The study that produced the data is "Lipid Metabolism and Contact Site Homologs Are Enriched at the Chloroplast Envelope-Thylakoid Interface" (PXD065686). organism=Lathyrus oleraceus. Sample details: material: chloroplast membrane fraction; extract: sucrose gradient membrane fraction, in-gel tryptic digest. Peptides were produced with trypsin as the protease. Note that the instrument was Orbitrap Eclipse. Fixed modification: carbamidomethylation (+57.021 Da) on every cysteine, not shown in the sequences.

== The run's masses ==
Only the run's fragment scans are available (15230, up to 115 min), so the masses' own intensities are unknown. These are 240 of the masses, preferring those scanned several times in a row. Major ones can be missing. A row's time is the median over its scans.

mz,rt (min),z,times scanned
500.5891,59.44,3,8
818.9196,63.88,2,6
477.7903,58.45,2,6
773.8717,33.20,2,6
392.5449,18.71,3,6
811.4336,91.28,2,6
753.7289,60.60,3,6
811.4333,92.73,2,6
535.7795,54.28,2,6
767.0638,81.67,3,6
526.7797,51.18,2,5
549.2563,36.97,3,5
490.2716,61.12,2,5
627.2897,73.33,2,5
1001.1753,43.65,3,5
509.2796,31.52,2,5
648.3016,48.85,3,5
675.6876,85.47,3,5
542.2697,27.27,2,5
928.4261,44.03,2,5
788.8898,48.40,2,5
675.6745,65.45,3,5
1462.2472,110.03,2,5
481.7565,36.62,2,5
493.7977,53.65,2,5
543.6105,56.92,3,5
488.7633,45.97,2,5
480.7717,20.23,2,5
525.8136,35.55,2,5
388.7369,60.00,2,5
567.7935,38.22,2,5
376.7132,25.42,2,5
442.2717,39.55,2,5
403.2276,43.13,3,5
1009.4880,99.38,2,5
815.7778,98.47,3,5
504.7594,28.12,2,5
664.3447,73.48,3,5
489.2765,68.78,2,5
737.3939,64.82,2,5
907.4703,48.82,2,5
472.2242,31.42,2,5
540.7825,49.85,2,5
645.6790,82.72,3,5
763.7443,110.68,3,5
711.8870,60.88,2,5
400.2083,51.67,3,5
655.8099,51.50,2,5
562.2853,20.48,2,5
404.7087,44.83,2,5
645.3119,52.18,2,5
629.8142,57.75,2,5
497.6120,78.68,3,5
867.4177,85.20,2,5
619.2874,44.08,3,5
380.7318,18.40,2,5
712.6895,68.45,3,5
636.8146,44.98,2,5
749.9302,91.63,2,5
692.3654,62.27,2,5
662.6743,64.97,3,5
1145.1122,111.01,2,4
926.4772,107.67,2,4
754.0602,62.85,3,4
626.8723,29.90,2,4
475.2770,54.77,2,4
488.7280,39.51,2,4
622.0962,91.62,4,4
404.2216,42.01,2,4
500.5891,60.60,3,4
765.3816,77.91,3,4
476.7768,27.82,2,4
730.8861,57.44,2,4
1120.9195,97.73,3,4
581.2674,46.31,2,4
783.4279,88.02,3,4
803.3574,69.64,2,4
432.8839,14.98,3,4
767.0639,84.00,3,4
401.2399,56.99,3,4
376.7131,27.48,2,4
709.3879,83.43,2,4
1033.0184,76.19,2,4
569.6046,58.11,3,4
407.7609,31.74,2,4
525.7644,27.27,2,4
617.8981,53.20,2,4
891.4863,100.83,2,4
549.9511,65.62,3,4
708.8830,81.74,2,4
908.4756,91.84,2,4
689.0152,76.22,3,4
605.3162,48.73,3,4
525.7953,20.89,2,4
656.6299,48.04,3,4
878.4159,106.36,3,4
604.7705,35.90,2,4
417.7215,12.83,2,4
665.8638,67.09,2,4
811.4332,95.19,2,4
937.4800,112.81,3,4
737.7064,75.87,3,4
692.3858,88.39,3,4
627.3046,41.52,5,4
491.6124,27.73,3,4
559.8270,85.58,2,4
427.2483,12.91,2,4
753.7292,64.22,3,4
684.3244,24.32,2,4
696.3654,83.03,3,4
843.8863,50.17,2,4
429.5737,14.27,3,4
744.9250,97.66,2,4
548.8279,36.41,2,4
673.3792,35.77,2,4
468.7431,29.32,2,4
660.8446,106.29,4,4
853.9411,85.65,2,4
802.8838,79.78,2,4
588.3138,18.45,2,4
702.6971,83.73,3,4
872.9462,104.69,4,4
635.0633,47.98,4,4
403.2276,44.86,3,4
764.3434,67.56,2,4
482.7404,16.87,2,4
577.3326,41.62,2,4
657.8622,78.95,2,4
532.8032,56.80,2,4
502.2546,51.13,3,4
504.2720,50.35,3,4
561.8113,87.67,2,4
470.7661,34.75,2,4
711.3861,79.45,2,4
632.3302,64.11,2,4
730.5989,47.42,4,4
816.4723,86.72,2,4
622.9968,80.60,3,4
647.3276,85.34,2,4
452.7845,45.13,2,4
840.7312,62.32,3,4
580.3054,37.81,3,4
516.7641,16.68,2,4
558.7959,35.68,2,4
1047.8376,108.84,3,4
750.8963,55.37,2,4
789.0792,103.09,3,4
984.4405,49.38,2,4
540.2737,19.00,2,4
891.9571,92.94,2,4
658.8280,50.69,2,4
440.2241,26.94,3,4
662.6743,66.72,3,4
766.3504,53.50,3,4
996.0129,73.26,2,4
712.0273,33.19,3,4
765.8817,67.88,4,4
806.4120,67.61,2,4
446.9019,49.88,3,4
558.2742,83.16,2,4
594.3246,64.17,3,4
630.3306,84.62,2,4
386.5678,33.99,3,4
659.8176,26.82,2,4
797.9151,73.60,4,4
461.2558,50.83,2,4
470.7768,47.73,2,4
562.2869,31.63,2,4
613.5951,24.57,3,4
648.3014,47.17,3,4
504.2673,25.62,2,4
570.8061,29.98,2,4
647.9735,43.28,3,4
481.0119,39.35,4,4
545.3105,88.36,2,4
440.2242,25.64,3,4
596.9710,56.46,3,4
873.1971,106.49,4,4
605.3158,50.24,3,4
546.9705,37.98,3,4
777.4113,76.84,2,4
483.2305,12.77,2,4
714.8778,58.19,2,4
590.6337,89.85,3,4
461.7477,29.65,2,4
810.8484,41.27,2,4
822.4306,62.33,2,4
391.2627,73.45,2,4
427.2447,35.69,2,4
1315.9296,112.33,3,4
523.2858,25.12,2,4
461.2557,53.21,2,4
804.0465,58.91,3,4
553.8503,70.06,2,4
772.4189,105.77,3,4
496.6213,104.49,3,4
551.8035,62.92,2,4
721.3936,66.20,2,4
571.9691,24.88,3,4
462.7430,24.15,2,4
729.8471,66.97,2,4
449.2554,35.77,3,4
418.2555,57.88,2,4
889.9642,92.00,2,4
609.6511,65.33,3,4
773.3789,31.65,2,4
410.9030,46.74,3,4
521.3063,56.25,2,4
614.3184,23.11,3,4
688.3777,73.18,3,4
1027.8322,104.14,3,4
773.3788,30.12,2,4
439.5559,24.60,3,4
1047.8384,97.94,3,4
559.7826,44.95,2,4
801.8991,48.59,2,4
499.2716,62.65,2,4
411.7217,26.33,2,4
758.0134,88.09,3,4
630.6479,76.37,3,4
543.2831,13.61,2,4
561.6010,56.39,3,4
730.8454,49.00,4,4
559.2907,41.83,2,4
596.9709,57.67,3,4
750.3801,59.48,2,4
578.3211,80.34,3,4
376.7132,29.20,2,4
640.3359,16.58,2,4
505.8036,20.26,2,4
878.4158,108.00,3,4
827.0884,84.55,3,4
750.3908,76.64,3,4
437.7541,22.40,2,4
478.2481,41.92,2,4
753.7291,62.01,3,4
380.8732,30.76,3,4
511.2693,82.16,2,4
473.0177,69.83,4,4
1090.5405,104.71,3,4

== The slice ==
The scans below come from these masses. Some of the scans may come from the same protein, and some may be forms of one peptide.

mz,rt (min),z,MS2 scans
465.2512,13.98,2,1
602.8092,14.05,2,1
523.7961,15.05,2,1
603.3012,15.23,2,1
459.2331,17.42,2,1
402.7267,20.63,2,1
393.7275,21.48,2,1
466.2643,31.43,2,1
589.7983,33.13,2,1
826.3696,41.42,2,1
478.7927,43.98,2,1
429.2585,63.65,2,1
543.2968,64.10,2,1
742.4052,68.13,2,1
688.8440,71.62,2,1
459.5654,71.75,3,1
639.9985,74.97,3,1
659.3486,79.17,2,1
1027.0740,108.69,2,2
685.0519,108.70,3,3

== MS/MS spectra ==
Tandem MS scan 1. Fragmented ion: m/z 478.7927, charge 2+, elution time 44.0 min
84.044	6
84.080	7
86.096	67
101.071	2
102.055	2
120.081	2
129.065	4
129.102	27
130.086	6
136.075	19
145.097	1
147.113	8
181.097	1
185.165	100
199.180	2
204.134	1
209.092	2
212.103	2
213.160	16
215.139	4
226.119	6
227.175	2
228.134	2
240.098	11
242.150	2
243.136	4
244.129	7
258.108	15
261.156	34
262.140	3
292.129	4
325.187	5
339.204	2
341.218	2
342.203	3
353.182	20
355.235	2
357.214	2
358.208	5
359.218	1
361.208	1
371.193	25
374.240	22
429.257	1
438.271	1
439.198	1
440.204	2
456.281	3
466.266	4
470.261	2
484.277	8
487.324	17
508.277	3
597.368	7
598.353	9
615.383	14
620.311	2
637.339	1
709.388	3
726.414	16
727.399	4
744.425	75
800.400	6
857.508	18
Matched peaks: 147.11 -> y(1); 261.16 -> y(2); 374.24 -> y(3); 487.32 -> y(4); 615.38 -> y(5); 744.43 -> y(6); 857.51 -> y(7); 429.26 -> y(7)^2+; 213.16 -> b(2); 342.20 -> b(3); 470.26 -> b(4); 129.10 -> y(1)-H2O; 130.09 -> y(1)-NH3; 244.13 -> y(2)-NH3; 357.21 -> y(3)-NH3; 598.35 -> y(5)-NH3; 726.41 -> y(6)-H2O; 727.40 -> y(6)-NH3; 185.17 -> a(2); 199.18 -> int LL-CO; 215.14 -> int IE-CO; 227.18 -> int LL; 228.13 -> int LN; 240.10 -> int EQ-H2O; 242.15 -> int QL; 243.14 -> int IE; 258.11 -> int EQ; 341.22 -> int LLN; 353.18 -> int IEQ-H2O; 355.24 -> int QLL; 371.19 -> int IEQ; 484.28 -> int IEQL; 84.04 -> Imm-E-H2O; 84.08 -> Imm-K-NH3; 86.10 -> Imm-L/I; 101.07 -> Imm-Q; 102.06 -> Imm-E
Peptide: VIEQLLNK
Assignment confidence: secure
Source protein: Acetyl-coenzyme A carboxylase carboxyl transferase subunit beta, chloroplastic (accD, P18823)

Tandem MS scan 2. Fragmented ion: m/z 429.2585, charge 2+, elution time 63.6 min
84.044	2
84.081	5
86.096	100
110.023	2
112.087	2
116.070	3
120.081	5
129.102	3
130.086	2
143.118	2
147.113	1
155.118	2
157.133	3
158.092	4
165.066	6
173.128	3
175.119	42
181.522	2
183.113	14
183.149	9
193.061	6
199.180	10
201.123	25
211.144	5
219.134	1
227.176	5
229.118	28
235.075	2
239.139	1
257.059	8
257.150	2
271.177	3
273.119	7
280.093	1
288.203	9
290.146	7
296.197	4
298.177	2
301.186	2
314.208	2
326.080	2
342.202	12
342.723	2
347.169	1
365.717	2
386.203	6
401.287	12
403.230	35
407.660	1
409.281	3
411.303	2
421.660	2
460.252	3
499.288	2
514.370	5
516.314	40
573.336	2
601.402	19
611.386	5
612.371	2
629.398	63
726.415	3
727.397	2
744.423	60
Matched peaks: 175.12 -> y(1); 290.15 -> y(2); 403.23 -> y(3); 516.31 -> y(4); 629.40 -> y(5); 744.42 -> y(6); 229.12 -> b(2); 342.20 -> b(3); 158.09 -> y(1)-NH3; 273.12 -> y(2)-NH3; 386.20 -> y(3)-NH3; 499.29 -> y(4)-NH3; 611.39 -> y(5)-H2O; 612.37 -> y(5)-NH3; 726.42 -> y(6)-H2O; 727.40 -> y(6)-NH3; 201.12 -> a(2); 314.21 -> a(3); 199.18 -> int LL-CO; 227.18 -> int LL; 86.10 -> Imm-L/I; 112.09 -> Imm-R-NH3
Peptide: IDLLIDR
Assignment confidence: secure
Source protein: Acetyl-coenzyme A carboxylase carboxyl transferase subunit beta, chloroplastic (accD, P18823)

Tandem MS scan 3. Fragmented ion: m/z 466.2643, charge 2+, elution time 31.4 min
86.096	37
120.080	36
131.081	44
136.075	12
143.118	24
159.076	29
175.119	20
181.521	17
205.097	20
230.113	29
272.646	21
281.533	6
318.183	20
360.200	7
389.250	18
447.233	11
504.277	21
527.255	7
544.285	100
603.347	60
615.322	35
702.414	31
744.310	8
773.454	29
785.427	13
Matched peaks: 175.12 -> y(1); 389.25 -> y(3); 504.28 -> y(4); 603.35 -> y(5); 702.41 -> y(6); 773.45 -> y(7); 159.08 -> b(2); 230.11 -> b(3); 131.08 -> a(2); 86.10 -> Imm-L/I
Peptide: SAAVVDITR
Assignment confidence: secure
Source protein: Voltage-dependent anion-selective channel protein 2 (KIW84_025012, A0A9D4YH14)
Probable co-eluting peptide: FGLAPSANR/2 at m/z 466.75, with 205.10 -> b(2); 318.18 -> b(3); 360.20 -> y(3); 447.23 -> y(4); 544.29 -> y(5); 615.32 -> y(6); 785.43 -> y(8)

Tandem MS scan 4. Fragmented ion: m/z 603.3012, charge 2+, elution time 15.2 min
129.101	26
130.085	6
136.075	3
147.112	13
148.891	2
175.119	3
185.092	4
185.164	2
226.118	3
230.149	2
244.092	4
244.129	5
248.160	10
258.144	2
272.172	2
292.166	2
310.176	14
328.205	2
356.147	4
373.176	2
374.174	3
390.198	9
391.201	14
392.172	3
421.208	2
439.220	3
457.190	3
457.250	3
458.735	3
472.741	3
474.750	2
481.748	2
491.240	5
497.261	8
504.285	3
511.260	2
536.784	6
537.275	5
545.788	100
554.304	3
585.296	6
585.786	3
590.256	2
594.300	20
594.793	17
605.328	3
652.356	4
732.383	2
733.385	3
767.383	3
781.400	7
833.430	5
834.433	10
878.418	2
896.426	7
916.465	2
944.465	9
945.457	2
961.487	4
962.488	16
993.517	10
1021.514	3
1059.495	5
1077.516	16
Matched peaks: none made
Peptide: not identified

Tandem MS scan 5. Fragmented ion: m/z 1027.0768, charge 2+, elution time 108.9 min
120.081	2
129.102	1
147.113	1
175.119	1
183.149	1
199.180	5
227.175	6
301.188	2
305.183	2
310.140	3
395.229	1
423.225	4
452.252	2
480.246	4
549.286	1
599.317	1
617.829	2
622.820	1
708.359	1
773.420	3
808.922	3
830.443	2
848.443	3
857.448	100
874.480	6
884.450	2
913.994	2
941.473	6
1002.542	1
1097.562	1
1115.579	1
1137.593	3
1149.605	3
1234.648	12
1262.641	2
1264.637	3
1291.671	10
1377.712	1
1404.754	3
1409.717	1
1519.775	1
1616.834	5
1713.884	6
Matched peaks: 147.11 -> y(1); 305.18 -> y(3); 452.25 -> y(4); 599.32 -> y(5); 884.45 -> y(8); 941.47 -> y(9); 1137.59 -> y(11); 1234.65 -> y(12); 617.83 -> y(12)^2+; 1291.67 -> y(13); 1404.75 -> y(14); 1519.78 -> y(15); 1616.83 -> y(16); 808.92 -> y(16)^2+; 1713.88 -> y(17); 857.45 -> y(17)^2+; 913.99 -> y(18)^2+; 227.18 -> b(2); 129.10 -> y(1)-H2O; 848.44 -> y(17)-H2O^2+; 199.18 -> a(2); 310.14 -> int PPD; 423.23 -> int IPPD; 480.25 -> int PPDLG; 120.08 -> Imm-F
Peptide: IIIPPDLGPPVGPSTFFSAK
Assignment confidence: secure
Source protein: peptidylprolyl isomerase (KIW84_046351, A0A9D4XLM0)

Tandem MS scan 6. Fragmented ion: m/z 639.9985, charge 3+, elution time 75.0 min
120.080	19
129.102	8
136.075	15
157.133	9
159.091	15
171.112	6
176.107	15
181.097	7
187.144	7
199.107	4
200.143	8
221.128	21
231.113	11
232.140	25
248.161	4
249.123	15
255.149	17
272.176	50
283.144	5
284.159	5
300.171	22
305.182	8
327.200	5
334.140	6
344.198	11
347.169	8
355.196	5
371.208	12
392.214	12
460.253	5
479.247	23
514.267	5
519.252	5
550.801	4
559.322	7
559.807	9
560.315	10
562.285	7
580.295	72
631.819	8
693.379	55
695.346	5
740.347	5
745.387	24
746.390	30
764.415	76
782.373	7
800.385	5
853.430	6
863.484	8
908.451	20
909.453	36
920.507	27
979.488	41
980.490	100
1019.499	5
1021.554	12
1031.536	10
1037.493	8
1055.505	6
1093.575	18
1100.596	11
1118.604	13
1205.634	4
Matched peaks: 248.16 -> y(2); 305.18 -> y(3); 392.21 -> y(4); 479.25 -> y(5); 580.30 -> y(6); 693.38 -> y(7); 764.42 -> y(8); 863.48 -> y(9); 920.51 -> y(10); 1021.55 -> y(11); 1118.60 -> y(12); 559.81 -> y(12)^2+; 1205.63 -> y(13); 249.12 -> b(2); 800.39 -> b(7); 1055.51 -> b(10); 129.10 -> y(1)-H2O; 562.29 -> y(6)-H2O; 1100.60 -> y(12)-H2O; 550.80 -> y(12)-H2O^2+; 231.11 -> b(2)-H2O; 344.20 -> b(3)-H2O; 695.35 -> b(6)-H2O; 782.37 -> b(7)-H2O; 1037.49 -> b(10)-H2O; 221.13 -> a(2); 171.11 -> int VA; 181.10 -> int PT-H2O; 199.11 -> int PT; 355.20 -> int PTGV; 120.08 -> Imm-F; 136.08 -> Imm-Y
Peptide: FTISTYSPTGVAITSSGTK
Assignment confidence: secure
Source protein: Outer plastidial membrane protein porin (POR1, P42054)

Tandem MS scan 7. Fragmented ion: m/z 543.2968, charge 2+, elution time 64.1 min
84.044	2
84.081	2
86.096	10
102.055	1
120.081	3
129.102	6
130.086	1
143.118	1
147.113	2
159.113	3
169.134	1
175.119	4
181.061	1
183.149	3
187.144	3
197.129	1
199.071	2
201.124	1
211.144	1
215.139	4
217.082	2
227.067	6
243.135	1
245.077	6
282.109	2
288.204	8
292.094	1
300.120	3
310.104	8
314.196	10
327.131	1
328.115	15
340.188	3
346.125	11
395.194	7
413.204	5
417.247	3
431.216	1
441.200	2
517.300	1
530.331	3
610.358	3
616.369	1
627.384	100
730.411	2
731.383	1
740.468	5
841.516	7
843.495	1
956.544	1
Matched peaks: 175.12 -> y(1); 288.20 -> y(2); 417.25 -> y(3); 530.33 -> y(4); 627.38 -> y(5); 314.20 -> y(5)^2+; 740.47 -> y(6); 841.52 -> y(7); 956.54 -> y(8); 245.08 -> b(2); 346.13 -> b(3); 610.36 -> y(5)-NH3; 227.07 -> b(2)-H2O; 328.12 -> b(3)-H2O; 441.20 -> b(4)-H2O; 102.06 -> a(1); 217.08 -> a(2); 183.15 -> int IP-CO; 187.14 -> int TI-CO; 197.13 -> int TI-H2O; 211.14 -> int IP; 215.14 -> int TI; 243.14 -> int IE; 340.19 -> int PIE; 84.04 -> Imm-E-H2O; 86.10 -> Imm-L/I
Peptide: EDTIPIELR
Assignment confidence: secure
Source protein: 3-hydroxyacyl-[acyl-carrier-protein] dehydratase (KIW84_072486, A0A9D4VLV9)

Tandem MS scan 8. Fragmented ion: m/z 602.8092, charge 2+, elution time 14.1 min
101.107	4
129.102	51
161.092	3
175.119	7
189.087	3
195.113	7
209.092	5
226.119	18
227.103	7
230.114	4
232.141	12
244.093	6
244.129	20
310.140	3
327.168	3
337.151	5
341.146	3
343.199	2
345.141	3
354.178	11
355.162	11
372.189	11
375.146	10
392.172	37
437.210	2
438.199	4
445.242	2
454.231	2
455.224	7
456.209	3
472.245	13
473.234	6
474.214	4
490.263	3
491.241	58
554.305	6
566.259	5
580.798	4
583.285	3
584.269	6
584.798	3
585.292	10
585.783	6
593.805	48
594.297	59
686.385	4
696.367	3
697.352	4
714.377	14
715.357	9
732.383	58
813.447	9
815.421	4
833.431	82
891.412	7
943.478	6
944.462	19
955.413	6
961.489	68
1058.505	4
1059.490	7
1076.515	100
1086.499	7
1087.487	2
Matched peaks: 175.12 -> y(1); 232.14 -> y(2); 392.17 -> y(3); 491.24 -> y(4); 732.38 -> y(6); 833.43 -> y(7); 961.49 -> y(8); 1076.52 -> y(9); 244.13 -> b(2); 372.19 -> b(3); 473.23 -> b(4); 714.38 -> b(6); 813.45 -> b(7); 375.15 -> y(3)-NH3; 474.21 -> y(4)-NH3; 715.36 -> y(6)-NH3; 815.42 -> y(7)-H2O; 943.48 -> y(8)-H2O; 944.46 -> y(8)-NH3; 472.25 -> y(8)-H2O^2+; 1058.51 -> y(9)-H2O; 1059.49 -> y(9)-NH3; 226.12 -> b(2)-H2O; 227.10 -> b(2)-NH3; 354.18 -> b(3)-H2O; 355.16 -> b(3)-NH3; 455.22 -> b(4)-H2O; 456.21 -> b(4)-NH3; 583.29 -> b(5)-H2O; 584.27 -> b(5)-NH3; 696.37 -> b(6)-H2O; 697.35 -> b(6)-NH3; 101.11 -> a(1); 445.24 -> a(4); 686.39 -> a(6); 593.81 -> prec-H2O^2+; 594.30 -> prec-NH3^2+; 230.11 -> int QT; 244.09 -> int DQ; 343.20 -> int TQI; 345.14 -> int DQT
Peptide: KDQTQIVCGR
Assignment confidence: secure
Source protein: Uncharacterized protein (KIW84_034425, A0A9D5B563)

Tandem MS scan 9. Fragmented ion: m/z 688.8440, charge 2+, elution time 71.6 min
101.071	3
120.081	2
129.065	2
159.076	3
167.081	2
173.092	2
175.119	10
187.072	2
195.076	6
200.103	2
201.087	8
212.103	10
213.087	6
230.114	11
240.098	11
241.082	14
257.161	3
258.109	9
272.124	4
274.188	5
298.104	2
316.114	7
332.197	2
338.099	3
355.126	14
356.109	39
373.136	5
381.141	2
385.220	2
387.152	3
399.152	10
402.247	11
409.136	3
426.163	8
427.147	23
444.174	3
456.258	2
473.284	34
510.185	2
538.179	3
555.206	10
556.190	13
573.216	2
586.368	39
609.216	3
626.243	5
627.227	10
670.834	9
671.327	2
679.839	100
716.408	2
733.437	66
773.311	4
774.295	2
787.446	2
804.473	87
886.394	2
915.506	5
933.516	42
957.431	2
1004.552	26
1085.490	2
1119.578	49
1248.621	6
Matched peaks: 175.12 -> y(1); 274.19 -> y(2); 402.25 -> y(3); 473.28 -> y(4); 586.37 -> y(5); 733.44 -> y(6); 804.47 -> y(7); 933.52 -> y(8); 1004.55 -> y(9); 1119.58 -> y(10); 1248.62 -> y(11); 258.11 -> b(2); 373.14 -> b(3); 444.17 -> b(4); 573.22 -> b(5); 257.16 -> y(2)-NH3; 385.22 -> y(3)-NH3; 456.26 -> y(4)-NH3; 716.41 -> y(6)-NH3; 787.45 -> y(7)-NH3; 915.51 -> y(8)-H2O; 240.10 -> b(2)-H2O; 241.08 -> b(2)-NH3; 355.13 -> b(3)-H2O; 356.11 -> b(3)-NH3; 426.16 -> b(4)-H2O; 427.15 -> b(4)-NH3; 555.21 -> b(5)-H2O; 556.19 -> b(5)-NH3; 626.24 -> b(6)-H2O; 627.23 -> b(6)-NH3; 773.31 -> b(7)-H2O; 774.30 -> b(7)-NH3; 886.39 -> b(8)-H2O; 957.43 -> b(9)-H2O; 1085.49 -> b(10)-H2O; 101.07 -> a(1); 230.11 -> a(2); 679.84 -> prec-H2O^2+; 159.08 -> int DA-CO; 173.09 -> int AE-CO; 187.07 -> int DA; 200.10 -> int AQ; 201.09 -> int AE; 272.12 -> int AEA; 298.10 -> int EDA-H2O; 316.11 -> int EDA; 332.20 -> int AFL; 387.15 -> int DAEA; 120.08 -> Imm-F
Peptide: QEDAEAFLAQVR
Assignment confidence: secure
Source protein: Protein TIC 22, chloroplastic (TIC22, Q9ZST9)

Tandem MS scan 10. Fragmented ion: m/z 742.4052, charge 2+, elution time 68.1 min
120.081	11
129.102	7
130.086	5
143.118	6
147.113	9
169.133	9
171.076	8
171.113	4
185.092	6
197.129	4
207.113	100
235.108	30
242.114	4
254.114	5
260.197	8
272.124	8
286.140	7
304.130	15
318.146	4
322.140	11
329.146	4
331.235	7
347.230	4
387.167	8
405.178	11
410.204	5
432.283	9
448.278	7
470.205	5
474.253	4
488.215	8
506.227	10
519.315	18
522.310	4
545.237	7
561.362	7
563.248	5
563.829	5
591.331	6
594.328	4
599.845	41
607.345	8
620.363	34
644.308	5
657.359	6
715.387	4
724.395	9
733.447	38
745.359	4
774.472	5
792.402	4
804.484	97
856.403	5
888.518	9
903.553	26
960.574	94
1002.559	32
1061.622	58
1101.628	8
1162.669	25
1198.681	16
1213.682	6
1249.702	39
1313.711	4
Matched peaks: 147.11 -> y(1); 260.20 -> y(2); 331.24 -> y(3); 432.28 -> y(4); 519.32 -> y(5); 620.36 -> y(6); 733.45 -> y(7); 804.48 -> y(8); 903.55 -> y(9); 960.57 -> y(10); 1061.62 -> y(11); 1162.67 -> y(12); 1249.70 -> y(13); 235.11 -> b(2); 322.14 -> b(3); 129.10 -> y(1)-H2O; 130.09 -> y(1)-NH3; 522.31 -> y(11)-H2O^2+; 304.13 -> b(3)-H2O; 405.18 -> b(4)-H2O; 506.23 -> b(5)-H2O; 563.25 -> b(6)-H2O; 207.11 -> a(2); 143.12 -> int VA-CO; 171.11 -> int VA; 120.08 -> Imm-F
Peptide: SFSTTGVALTSTALK
Assignment confidence: secure
Source protein: Voltage-dependent anion-selective channel protein 2 (KIW84_025012, A0A9D4YH14)

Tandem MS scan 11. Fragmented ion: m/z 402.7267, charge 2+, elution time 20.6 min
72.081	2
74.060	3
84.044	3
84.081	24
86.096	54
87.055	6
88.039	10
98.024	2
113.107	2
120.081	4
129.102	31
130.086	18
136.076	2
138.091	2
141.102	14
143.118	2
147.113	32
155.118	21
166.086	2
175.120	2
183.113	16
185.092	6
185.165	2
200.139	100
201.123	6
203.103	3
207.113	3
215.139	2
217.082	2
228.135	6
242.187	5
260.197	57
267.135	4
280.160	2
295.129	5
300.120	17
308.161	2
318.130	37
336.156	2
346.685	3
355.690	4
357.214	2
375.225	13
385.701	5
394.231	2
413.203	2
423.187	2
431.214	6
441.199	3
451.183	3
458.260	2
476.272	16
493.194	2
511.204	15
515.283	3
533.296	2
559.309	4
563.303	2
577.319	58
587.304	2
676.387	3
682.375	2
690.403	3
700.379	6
Matched peaks: 147.11 -> y(1); 260.20 -> y(2); 375.23 -> y(3); 476.27 -> y(4); 577.32 -> y(5); 690.40 -> y(6); 228.14 -> b(2); 129.10 -> y(1)-H2O; 130.09 -> y(1)-NH3; 242.19 -> y(2)-H2O; 357.21 -> y(3)-H2O; 458.26 -> y(4)-H2O; 559.31 -> y(5)-H2O; 280.16 -> y(5)-H2O^2+; 413.20 -> b(4)-NH3; 87.06 -> a(1); 200.14 -> a(2); 185.09 -> int TT-H2O; 203.10 -> int TT; 215.14 -> int IT; 217.08 -> int TD; 300.12 -> int TTD-H2O; 318.13 -> int TTD; 431.21 -> int ITTD; 74.06 -> Imm-T; 84.08 -> Imm-K-NH3; 86.10 -> Imm-L/I; 88.04 -> Imm-D
Peptide: NITTDIK
Assignment confidence: secure
Source protein: Outer plastidial membrane protein porin (POR1, P42054)

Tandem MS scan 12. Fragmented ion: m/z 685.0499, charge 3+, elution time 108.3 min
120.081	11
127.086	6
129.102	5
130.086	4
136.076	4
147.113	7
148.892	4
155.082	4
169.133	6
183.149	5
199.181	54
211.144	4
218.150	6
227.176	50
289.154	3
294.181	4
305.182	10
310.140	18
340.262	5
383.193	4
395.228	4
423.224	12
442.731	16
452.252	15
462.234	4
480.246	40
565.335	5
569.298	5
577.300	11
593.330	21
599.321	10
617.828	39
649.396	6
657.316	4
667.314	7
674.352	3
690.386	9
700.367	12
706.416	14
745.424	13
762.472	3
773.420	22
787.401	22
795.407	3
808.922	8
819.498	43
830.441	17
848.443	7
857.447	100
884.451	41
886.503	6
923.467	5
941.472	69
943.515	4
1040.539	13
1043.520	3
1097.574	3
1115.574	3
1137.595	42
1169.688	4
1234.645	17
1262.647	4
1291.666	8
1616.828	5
The same neutral mass as scan 5, in a different charge state. Recurring here: that scan's y(9), y(11), y(12), y(12)^2+, y(13), y(16), y(16)^2+ and y(17)^2+.
Matched peaks: 147.11 -> y(1); 218.15 -> y(2); 305.18 -> y(3); 452.25 -> y(4); 599.32 -> y(5); 700.37 -> y(6); 787.40 -> y(7); 884.45 -> y(8); 442.73 -> y(8)^2+; 941.47 -> y(9); 1040.54 -> y(10); 1137.60 -> y(11); 569.30 -> y(11)^2+; 1234.65 -> y(12); 617.83 -> y(12)^2+; 1291.67 -> y(13); 1616.83 -> y(16); 808.92 -> y(16)^2+; 857.45 -> y(17)^2+; 227.18 -> b(2); 340.26 -> b(3); 649.40 -> b(6); 762.47 -> b(7); 819.50 -> b(8); 1169.69 -> b(12); 129.10 -> y(1)-H2O; 130.09 -> y(1)-NH3; 923.47 -> y(9)-H2O; 462.23 -> y(9)-H2O^2+; 848.44 -> y(17)-H2O^2+; 199.18 -> a(2); 127.09 -> int GP-CO; 155.08 -> int GP; 183.15 -> int IP-CO; 211.14 -> int IP; 294.18 -> int PPV; 310.14 -> int PPD; 383.19 -> int PDLG; 423.22 -> int IPPD; 480.25 -> int PPDLG; 577.30 -> int PPDLGP; 120.08 -> Imm-F
Peptide: IIIPPDLGPPVGPSTFFSAK
Assignment confidence: secure
Source protein: peptidylprolyl isomerase (KIW84_046351, A0A9D4XLM0)

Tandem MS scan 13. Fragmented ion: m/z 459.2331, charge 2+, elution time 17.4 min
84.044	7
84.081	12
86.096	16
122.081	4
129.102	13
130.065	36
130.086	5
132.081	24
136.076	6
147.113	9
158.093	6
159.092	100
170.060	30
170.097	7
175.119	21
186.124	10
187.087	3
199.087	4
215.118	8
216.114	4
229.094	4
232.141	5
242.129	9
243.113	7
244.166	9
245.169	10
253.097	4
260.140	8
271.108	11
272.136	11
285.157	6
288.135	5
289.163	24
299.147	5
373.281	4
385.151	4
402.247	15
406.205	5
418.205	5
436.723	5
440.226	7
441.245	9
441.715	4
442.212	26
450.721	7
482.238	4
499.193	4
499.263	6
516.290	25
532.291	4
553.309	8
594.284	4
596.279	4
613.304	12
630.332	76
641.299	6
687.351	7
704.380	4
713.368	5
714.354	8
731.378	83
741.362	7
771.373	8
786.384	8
Matched peaks: 175.12 -> y(1); 289.16 -> y(2); 402.25 -> y(3); 516.29 -> y(4); 630.33 -> y(5); 731.38 -> y(6); 288.14 -> b(2); 158.09 -> y(1)-NH3; 272.14 -> y(2)-NH3; 499.26 -> y(4)-NH3; 613.30 -> y(5)-NH3; 713.37 -> y(6)-H2O; 714.35 -> y(6)-NH3; 385.15 -> b(3)-NH3; 499.19 -> b(4)-NH3; 260.14 -> a(2); 450.72 -> prec-NH3^2+; 229.09 -> int NN; 86.10 -> Imm-L/I; 159.09 -> Imm-W
Peptide: WTNNINR
Assignment confidence: secure
Source protein: Acetyl-coenzyme A carboxylase carboxyl transferase subunit beta, chloroplastic (accD, P18823)

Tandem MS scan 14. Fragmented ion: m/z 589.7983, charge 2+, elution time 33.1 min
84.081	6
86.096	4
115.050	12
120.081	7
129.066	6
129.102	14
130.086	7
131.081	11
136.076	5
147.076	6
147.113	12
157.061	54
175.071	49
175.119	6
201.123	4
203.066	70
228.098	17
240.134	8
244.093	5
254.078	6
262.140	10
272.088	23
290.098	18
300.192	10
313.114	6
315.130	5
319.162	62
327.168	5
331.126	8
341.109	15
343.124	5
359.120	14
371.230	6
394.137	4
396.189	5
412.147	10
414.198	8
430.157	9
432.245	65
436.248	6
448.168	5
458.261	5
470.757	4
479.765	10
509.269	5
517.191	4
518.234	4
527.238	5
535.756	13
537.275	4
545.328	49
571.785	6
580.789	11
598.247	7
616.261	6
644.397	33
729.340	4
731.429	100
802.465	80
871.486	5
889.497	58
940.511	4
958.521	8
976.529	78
Matched peaks: 147.11 -> y(1); 262.14 -> y(2); 319.16 -> y(3); 432.25 -> y(4); 545.33 -> y(5); 644.40 -> y(6); 731.43 -> y(7); 802.47 -> y(8); 889.50 -> y(9); 976.53 -> y(10); 203.07 -> b(2); 290.10 -> b(3); 448.17 -> b(5); 129.10 -> y(1)-H2O; 130.09 -> y(1)-NH3; 871.49 -> y(9)-H2O; 436.25 -> y(9)-H2O^2+; 958.52 -> y(10)-H2O; 479.77 -> y(10)-H2O^2+; 537.28 -> y(11)-H2O^2+; 272.09 -> b(3)-H2O; 359.12 -> b(4)-H2O; 430.16 -> b(5)-H2O; 517.19 -> b(6)-H2O; 616.26 -> b(7)-H2O; 729.34 -> b(8)-H2O; 175.07 -> a(2); 580.79 -> prec-H2O^2+; 300.19 -> int SVI; 371.23 -> int ASVI; 84.08 -> Imm-K-NH3; 86.10 -> Imm-L/I
Peptide: SDSSASVIIGDK
Assignment confidence: secure
Source protein: Voltage-dependent anion-selective channel protein 2 (KIW84_025012, A0A9D4YH14)

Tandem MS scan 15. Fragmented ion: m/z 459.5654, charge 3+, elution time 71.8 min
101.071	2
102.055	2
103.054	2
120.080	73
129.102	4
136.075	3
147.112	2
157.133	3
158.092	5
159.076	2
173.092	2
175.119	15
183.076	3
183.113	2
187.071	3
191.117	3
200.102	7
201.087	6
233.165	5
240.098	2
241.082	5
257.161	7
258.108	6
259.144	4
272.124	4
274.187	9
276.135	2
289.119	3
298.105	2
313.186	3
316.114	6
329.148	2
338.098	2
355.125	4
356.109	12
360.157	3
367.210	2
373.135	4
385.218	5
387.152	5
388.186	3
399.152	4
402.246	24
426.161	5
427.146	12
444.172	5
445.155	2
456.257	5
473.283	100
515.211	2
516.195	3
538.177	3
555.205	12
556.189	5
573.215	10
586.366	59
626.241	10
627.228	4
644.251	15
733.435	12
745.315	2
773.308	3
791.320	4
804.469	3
The same neutral mass as scan 9, at another charge and at about the same time. Recurring here: scan 9's b(5), y(1), y(2), y(3), y(4), y(5), y(6) and y(7).
Matched peaks: 175.12 -> y(1); 274.19 -> y(2); 402.25 -> y(3); 473.28 -> y(4); 586.37 -> y(5); 733.44 -> y(6); 804.47 -> y(7); 258.11 -> b(2); 373.14 -> b(3); 444.17 -> b(4); 573.22 -> b(5); 644.25 -> b(6); 791.32 -> b(7); 158.09 -> y(1)-NH3; 257.16 -> y(2)-NH3; 385.22 -> y(3)-NH3; 456.26 -> y(4)-NH3; 240.10 -> b(2)-H2O; 241.08 -> b(2)-NH3; 355.13 -> b(3)-H2O; 356.11 -> b(3)-NH3; 426.16 -> b(4)-H2O; 427.15 -> b(4)-NH3; 555.21 -> b(5)-H2O; 556.19 -> b(5)-NH3; 626.24 -> b(6)-H2O; 627.23 -> b(6)-NH3; 773.31 -> b(7)-H2O; 101.07 -> a(1); 159.08 -> int DA-CO; 173.09 -> int AE-CO; 183.08 -> int AE-H2O; 187.07 -> int DA; 200.10 -> int AQ; 201.09 -> int AE; 272.12 -> int AEA; 298.11 -> int EDA-H2O; 313.19 -> int LAQ; 316.11 -> int EDA; 387.15 -> int DAEA; 445.16 -> int EDAE; 102.06 -> Imm-E; 120.08 -> Imm-F
Peptide: QEDAEAFLAQVR
Assignment confidence: secure
Source protein: Protein TIC 22, chloroplastic (TIC22, Q9ZST9)

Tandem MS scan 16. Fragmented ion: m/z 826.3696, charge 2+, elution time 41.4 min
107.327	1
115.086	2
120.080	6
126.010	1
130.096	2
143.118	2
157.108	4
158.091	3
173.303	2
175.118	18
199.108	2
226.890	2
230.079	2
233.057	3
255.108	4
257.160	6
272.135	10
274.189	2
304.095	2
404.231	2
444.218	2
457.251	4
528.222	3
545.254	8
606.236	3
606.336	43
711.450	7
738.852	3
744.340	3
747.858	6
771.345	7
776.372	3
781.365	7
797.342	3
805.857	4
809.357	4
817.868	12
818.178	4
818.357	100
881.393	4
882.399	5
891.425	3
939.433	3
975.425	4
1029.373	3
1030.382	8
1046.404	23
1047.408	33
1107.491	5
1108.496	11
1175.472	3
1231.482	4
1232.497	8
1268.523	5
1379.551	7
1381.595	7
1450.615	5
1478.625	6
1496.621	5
Matched peaks: 175.12 -> y(1); 274.19 -> y(2); 606.34 -> y(6); 881.39 -> y(8); 1107.49 -> y(10); 272.14 -> b(2); 545.25 -> b(4); 771.35 -> b(6); 1046.40 -> b(8); 1231.48 -> b(11); 157.11 -> y(1)-H2O; 158.09 -> y(1)-NH3; 257.16 -> y(2)-NH3; 404.23 -> y(3)-NH3; 255.11 -> b(2)-NH3; 528.22 -> b(4)-NH3; 1029.37 -> b(8)-NH3; 120.08 -> Imm-F
Peptide: RDICPECDGAGFVR
Assignment confidence: secure
Source protein: Uncharacterized protein (KIW84_034425, A0A9D5B563)

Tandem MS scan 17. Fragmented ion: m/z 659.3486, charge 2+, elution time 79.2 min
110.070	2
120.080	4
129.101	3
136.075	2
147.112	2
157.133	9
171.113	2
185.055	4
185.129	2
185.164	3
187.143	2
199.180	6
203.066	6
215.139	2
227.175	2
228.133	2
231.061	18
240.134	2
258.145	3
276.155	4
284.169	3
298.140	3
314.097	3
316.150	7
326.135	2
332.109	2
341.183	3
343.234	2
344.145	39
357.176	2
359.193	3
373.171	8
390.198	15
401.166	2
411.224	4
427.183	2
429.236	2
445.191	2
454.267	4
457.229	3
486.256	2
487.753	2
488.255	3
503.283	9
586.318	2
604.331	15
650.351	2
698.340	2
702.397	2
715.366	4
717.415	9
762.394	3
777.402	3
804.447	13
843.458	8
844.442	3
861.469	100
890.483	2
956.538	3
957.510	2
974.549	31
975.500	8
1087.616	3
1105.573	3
Matched peaks: 147.11 -> y(1); 276.16 -> y(2); 390.20 -> y(3); 503.28 -> y(4); 604.33 -> y(5); 717.42 -> y(6); 804.45 -> y(7); 861.47 -> y(8); 974.55 -> y(9); 231.06 -> b(2); 344.15 -> b(3); 457.23 -> b(4); 129.10 -> y(1)-H2O; 258.15 -> y(2)-H2O; 373.17 -> y(3)-NH3; 486.26 -> y(4)-NH3; 586.32 -> y(5)-H2O; 843.46 -> y(8)-H2O; 844.44 -> y(8)-NH3; 956.54 -> y(9)-H2O; 326.14 -> b(3)-H2O; 203.07 -> a(2); 316.15 -> a(3); 429.24 -> a(4); 171.11 -> int IG; 187.14 -> int LT-CO; 199.18 -> int LI-CO; 215.14 -> int LT; 227.18 -> int LI; 228.13 -> int LN; 357.18 -> int LNE; 359.19 -> int GSLT
Peptide: DDLIGSLTLNEK
Assignment confidence: secure
Source protein: Outer plastidial membrane protein porin (POR1, P42054)

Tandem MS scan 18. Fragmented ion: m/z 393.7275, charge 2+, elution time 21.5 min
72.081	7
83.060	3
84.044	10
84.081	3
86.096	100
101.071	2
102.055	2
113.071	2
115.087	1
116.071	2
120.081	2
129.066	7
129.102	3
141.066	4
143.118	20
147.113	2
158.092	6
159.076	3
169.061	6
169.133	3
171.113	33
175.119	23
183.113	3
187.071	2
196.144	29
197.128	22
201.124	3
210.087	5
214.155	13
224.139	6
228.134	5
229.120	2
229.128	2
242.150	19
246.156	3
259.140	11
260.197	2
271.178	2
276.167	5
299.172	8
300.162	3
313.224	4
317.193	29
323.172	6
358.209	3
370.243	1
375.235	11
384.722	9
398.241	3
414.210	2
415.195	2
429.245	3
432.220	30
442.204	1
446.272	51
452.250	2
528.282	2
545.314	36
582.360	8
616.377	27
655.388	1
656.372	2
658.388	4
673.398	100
Matched peaks: 175.12 -> y(1); 246.16 -> y(2); 317.19 -> y(3); 432.22 -> y(4); 658.39 -> y(6); 242.15 -> b(2); 158.09 -> y(1)-NH3; 229.13 -> y(2)-NH3; 414.21 -> y(4)-H2O; 415.20 -> y(4)-NH3; 528.28 -> y(5)-NH3; 224.14 -> b(2)-H2O; 452.25 -> b(4)-H2O; 101.07 -> a(1); 214.16 -> a(2); 384.72 -> prec-H2O^2+; 159.08 -> int DA-CO; 187.07 -> int DA; 201.12 -> int LD-CO; 229.12 -> int LD; 84.04 -> Imm-Q-NH3; 86.10 -> Imm-L/I
Peptide: QILDAAR
Assignment confidence: secure
Source protein: Ribosomal 40S subunit protein S10A (KIW84_054756, A0A9D4WV44)
Probable co-eluting peptide: IGAVAVTR/2 at m/z 393.75, with 171.11 -> b(2); 276.17 -> y(2); 375.24 -> y(3); 446.27 -> y(4); 616.38 -> y(6); 673.40 -> y(7)

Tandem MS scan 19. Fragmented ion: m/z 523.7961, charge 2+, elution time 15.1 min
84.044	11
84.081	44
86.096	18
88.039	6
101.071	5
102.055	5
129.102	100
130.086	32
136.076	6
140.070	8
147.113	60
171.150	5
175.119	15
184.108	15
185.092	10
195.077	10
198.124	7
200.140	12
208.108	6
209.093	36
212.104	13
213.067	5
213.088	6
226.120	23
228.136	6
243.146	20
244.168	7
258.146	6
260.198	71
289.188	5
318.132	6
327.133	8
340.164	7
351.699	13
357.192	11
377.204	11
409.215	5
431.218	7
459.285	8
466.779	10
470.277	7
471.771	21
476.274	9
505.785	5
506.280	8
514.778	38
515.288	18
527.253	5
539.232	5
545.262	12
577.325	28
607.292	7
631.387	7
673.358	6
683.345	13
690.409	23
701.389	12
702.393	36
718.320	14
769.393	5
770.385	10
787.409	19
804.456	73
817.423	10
Against scan 11, this peptide measures about 242.14 Da heavier. Shared peaks include scan 11's y(1), y(2), y(4), y(5) and y(6). Shifted by that mass: that scan's b(2) to 470.28 (b(4) here).
Matched peaks: 147.11 -> y(1); 260.20 -> y(2); 476.27 -> y(4); 577.33 -> y(5); 690.41 -> y(6); 804.46 -> y(7); 466.78 -> y(8)^2+; 243.15 -> b(2); 357.19 -> b(3); 470.28 -> b(4); 787.41 -> b(7); 129.10 -> y(1)-H2O; 130.09 -> y(1)-NH3; 226.12 -> b(2)-NH3; 340.16 -> b(3)-NH3; 769.39 -> b(7)-H2O; 770.39 -> b(7)-NH3; 515.29 -> prec-NH3^2+; 200.14 -> int NI-CO; 228.14 -> int NI; 318.13 -> int TTD; 431.22 -> int ITTD; 84.08 -> Imm-K-NH3; 86.10 -> Imm-L/I; 88.04 -> Imm-D
Peptide: NKNITTDIK
Assignment confidence: secure
Source protein: Outer plastidial membrane protein porin (POR1, P42054)

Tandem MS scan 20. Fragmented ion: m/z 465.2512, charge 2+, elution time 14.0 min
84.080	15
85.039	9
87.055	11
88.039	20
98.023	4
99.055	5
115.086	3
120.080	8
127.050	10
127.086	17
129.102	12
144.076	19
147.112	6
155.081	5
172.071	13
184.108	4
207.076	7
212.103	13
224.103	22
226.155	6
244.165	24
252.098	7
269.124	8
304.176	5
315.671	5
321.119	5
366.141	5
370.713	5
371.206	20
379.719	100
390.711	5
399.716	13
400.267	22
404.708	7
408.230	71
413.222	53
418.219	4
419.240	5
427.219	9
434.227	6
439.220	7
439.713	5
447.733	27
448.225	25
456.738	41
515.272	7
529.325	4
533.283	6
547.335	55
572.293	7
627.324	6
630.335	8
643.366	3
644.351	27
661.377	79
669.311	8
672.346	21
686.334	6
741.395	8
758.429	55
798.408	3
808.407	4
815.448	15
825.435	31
Matched peaks: 147.11 -> y(1); 244.17 -> y(2); 400.27 -> y(3); 547.34 -> y(4); 661.38 -> y(5); 758.43 -> y(6); 379.72 -> y(6)^2+; 815.45 -> y(7); 408.23 -> y(7)^2+; 172.07 -> b(2); 269.12 -> b(3); 686.33 -> b(6); 129.10 -> y(1)-H2O; 226.16 -> y(2)-H2O; 529.33 -> y(4)-H2O; 644.35 -> y(5)-NH3; 371.21 -> y(6)-NH3^2+; 399.72 -> y(7)-NH3^2+; 252.10 -> b(3)-NH3; 366.14 -> b(4)-NH3; 669.31 -> b(6)-NH3; 87.06 -> a(1); 144.08 -> a(2); 456.74 -> prec-NH3^2+; 127.09 -> int GP-CO; 155.08 -> int GP; 184.11 -> int PN-CO; 212.10 -> int PN; 304.18 -> int FR; 418.22 -> int NFR; 515.27 -> int PNFR; 84.08 -> Imm-K-NH3; 120.08 -> Imm-F
Peptide: NGPNFRPK
Assignment confidence: secure
Source protein: GST N-terminal domain-containing protein (KIW84_062223, A0A9D4W6H8)

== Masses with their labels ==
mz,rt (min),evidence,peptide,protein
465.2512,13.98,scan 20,NGPNFRPK,GST N-terminal domain-containing protein (A0A9D4W6H8)
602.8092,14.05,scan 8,KDQTQIVCGR,Uncharacterized protein (A0A9D5B563)
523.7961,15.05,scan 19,NKNITTDIK,POR1
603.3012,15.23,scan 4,unlabelled,-
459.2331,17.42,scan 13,WTNNINR,accD
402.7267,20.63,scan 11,NITTDIK,POR1
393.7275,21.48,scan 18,QILDAAR,Ribosomal 40S subunit protein S10A (A0A9D4WV44)
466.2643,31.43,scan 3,SAAVVDITR,Voltage-dependent anion-selective channel protein 2 (A0A9D4YH14)
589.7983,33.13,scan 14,SDSSASVIIGDK,Voltage-dependent anion-selective channel protein 2 (A0A9D4YH14)
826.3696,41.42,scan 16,RDICPECDGAGFVR,Uncharacterized protein (A0A9D5B563)
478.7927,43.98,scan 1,VIEQLLNK,accD
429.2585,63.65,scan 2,IDLLIDR,accD
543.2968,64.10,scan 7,EDTIPIELR,3-hydroxyacyl-[acyl-carrier-protein] dehydratase (A0A9D4VLV9)
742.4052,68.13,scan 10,SFSTTGVALTSTALK,Voltage-dependent anion-selective channel protein 2 (A0A9D4YH14)
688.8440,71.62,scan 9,QEDAEAFLAQVR,TIC22
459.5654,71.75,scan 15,QEDAEAFLAQVR,TIC22
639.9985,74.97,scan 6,FTISTYSPTGVAITSSGTK,POR1
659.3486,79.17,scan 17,DDLIGSLTLNEK,POR1
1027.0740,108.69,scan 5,IIIPPDLGPPVGPSTFFSAK,peptidylprolyl isomerase (A0A9D4XLM0)
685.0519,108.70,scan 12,IIIPPDLGPPVGPSTFFSAK,peptidylprolyl isomerase (A0A9D4XLM0)

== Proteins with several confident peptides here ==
- Scans 1, 2 and 13: 3 peptides of Acetyl-coenzyme A carboxylase carboxyl transferase subunit beta, chloroplastic (accD, P18823). These scans cover residues 77-83, 264-270 and 539-546 of its 590 residues.
- Scans 3, 10 and 14: 3 peptides of Voltage-dependent anion-selective channel protein 2 (KIW84_025012, A0A9D4YH14). These scans cover residues 65-79, 199-210 and 228-236 of its 308 residues.
- Scans 6, 11, 17 and 19: 4 peptides of Outer plastidial membrane protein porin (POR1, P42054). These scans cover residues 29-47, 62-70 and 167-178 of its 276 residues.
- Scans 8 and 16: 2 peptides of Uncharacterized protein (KIW84_034425, A0A9D5B563). These scans cover residues 110-123 and 136-145 of its 158 residues.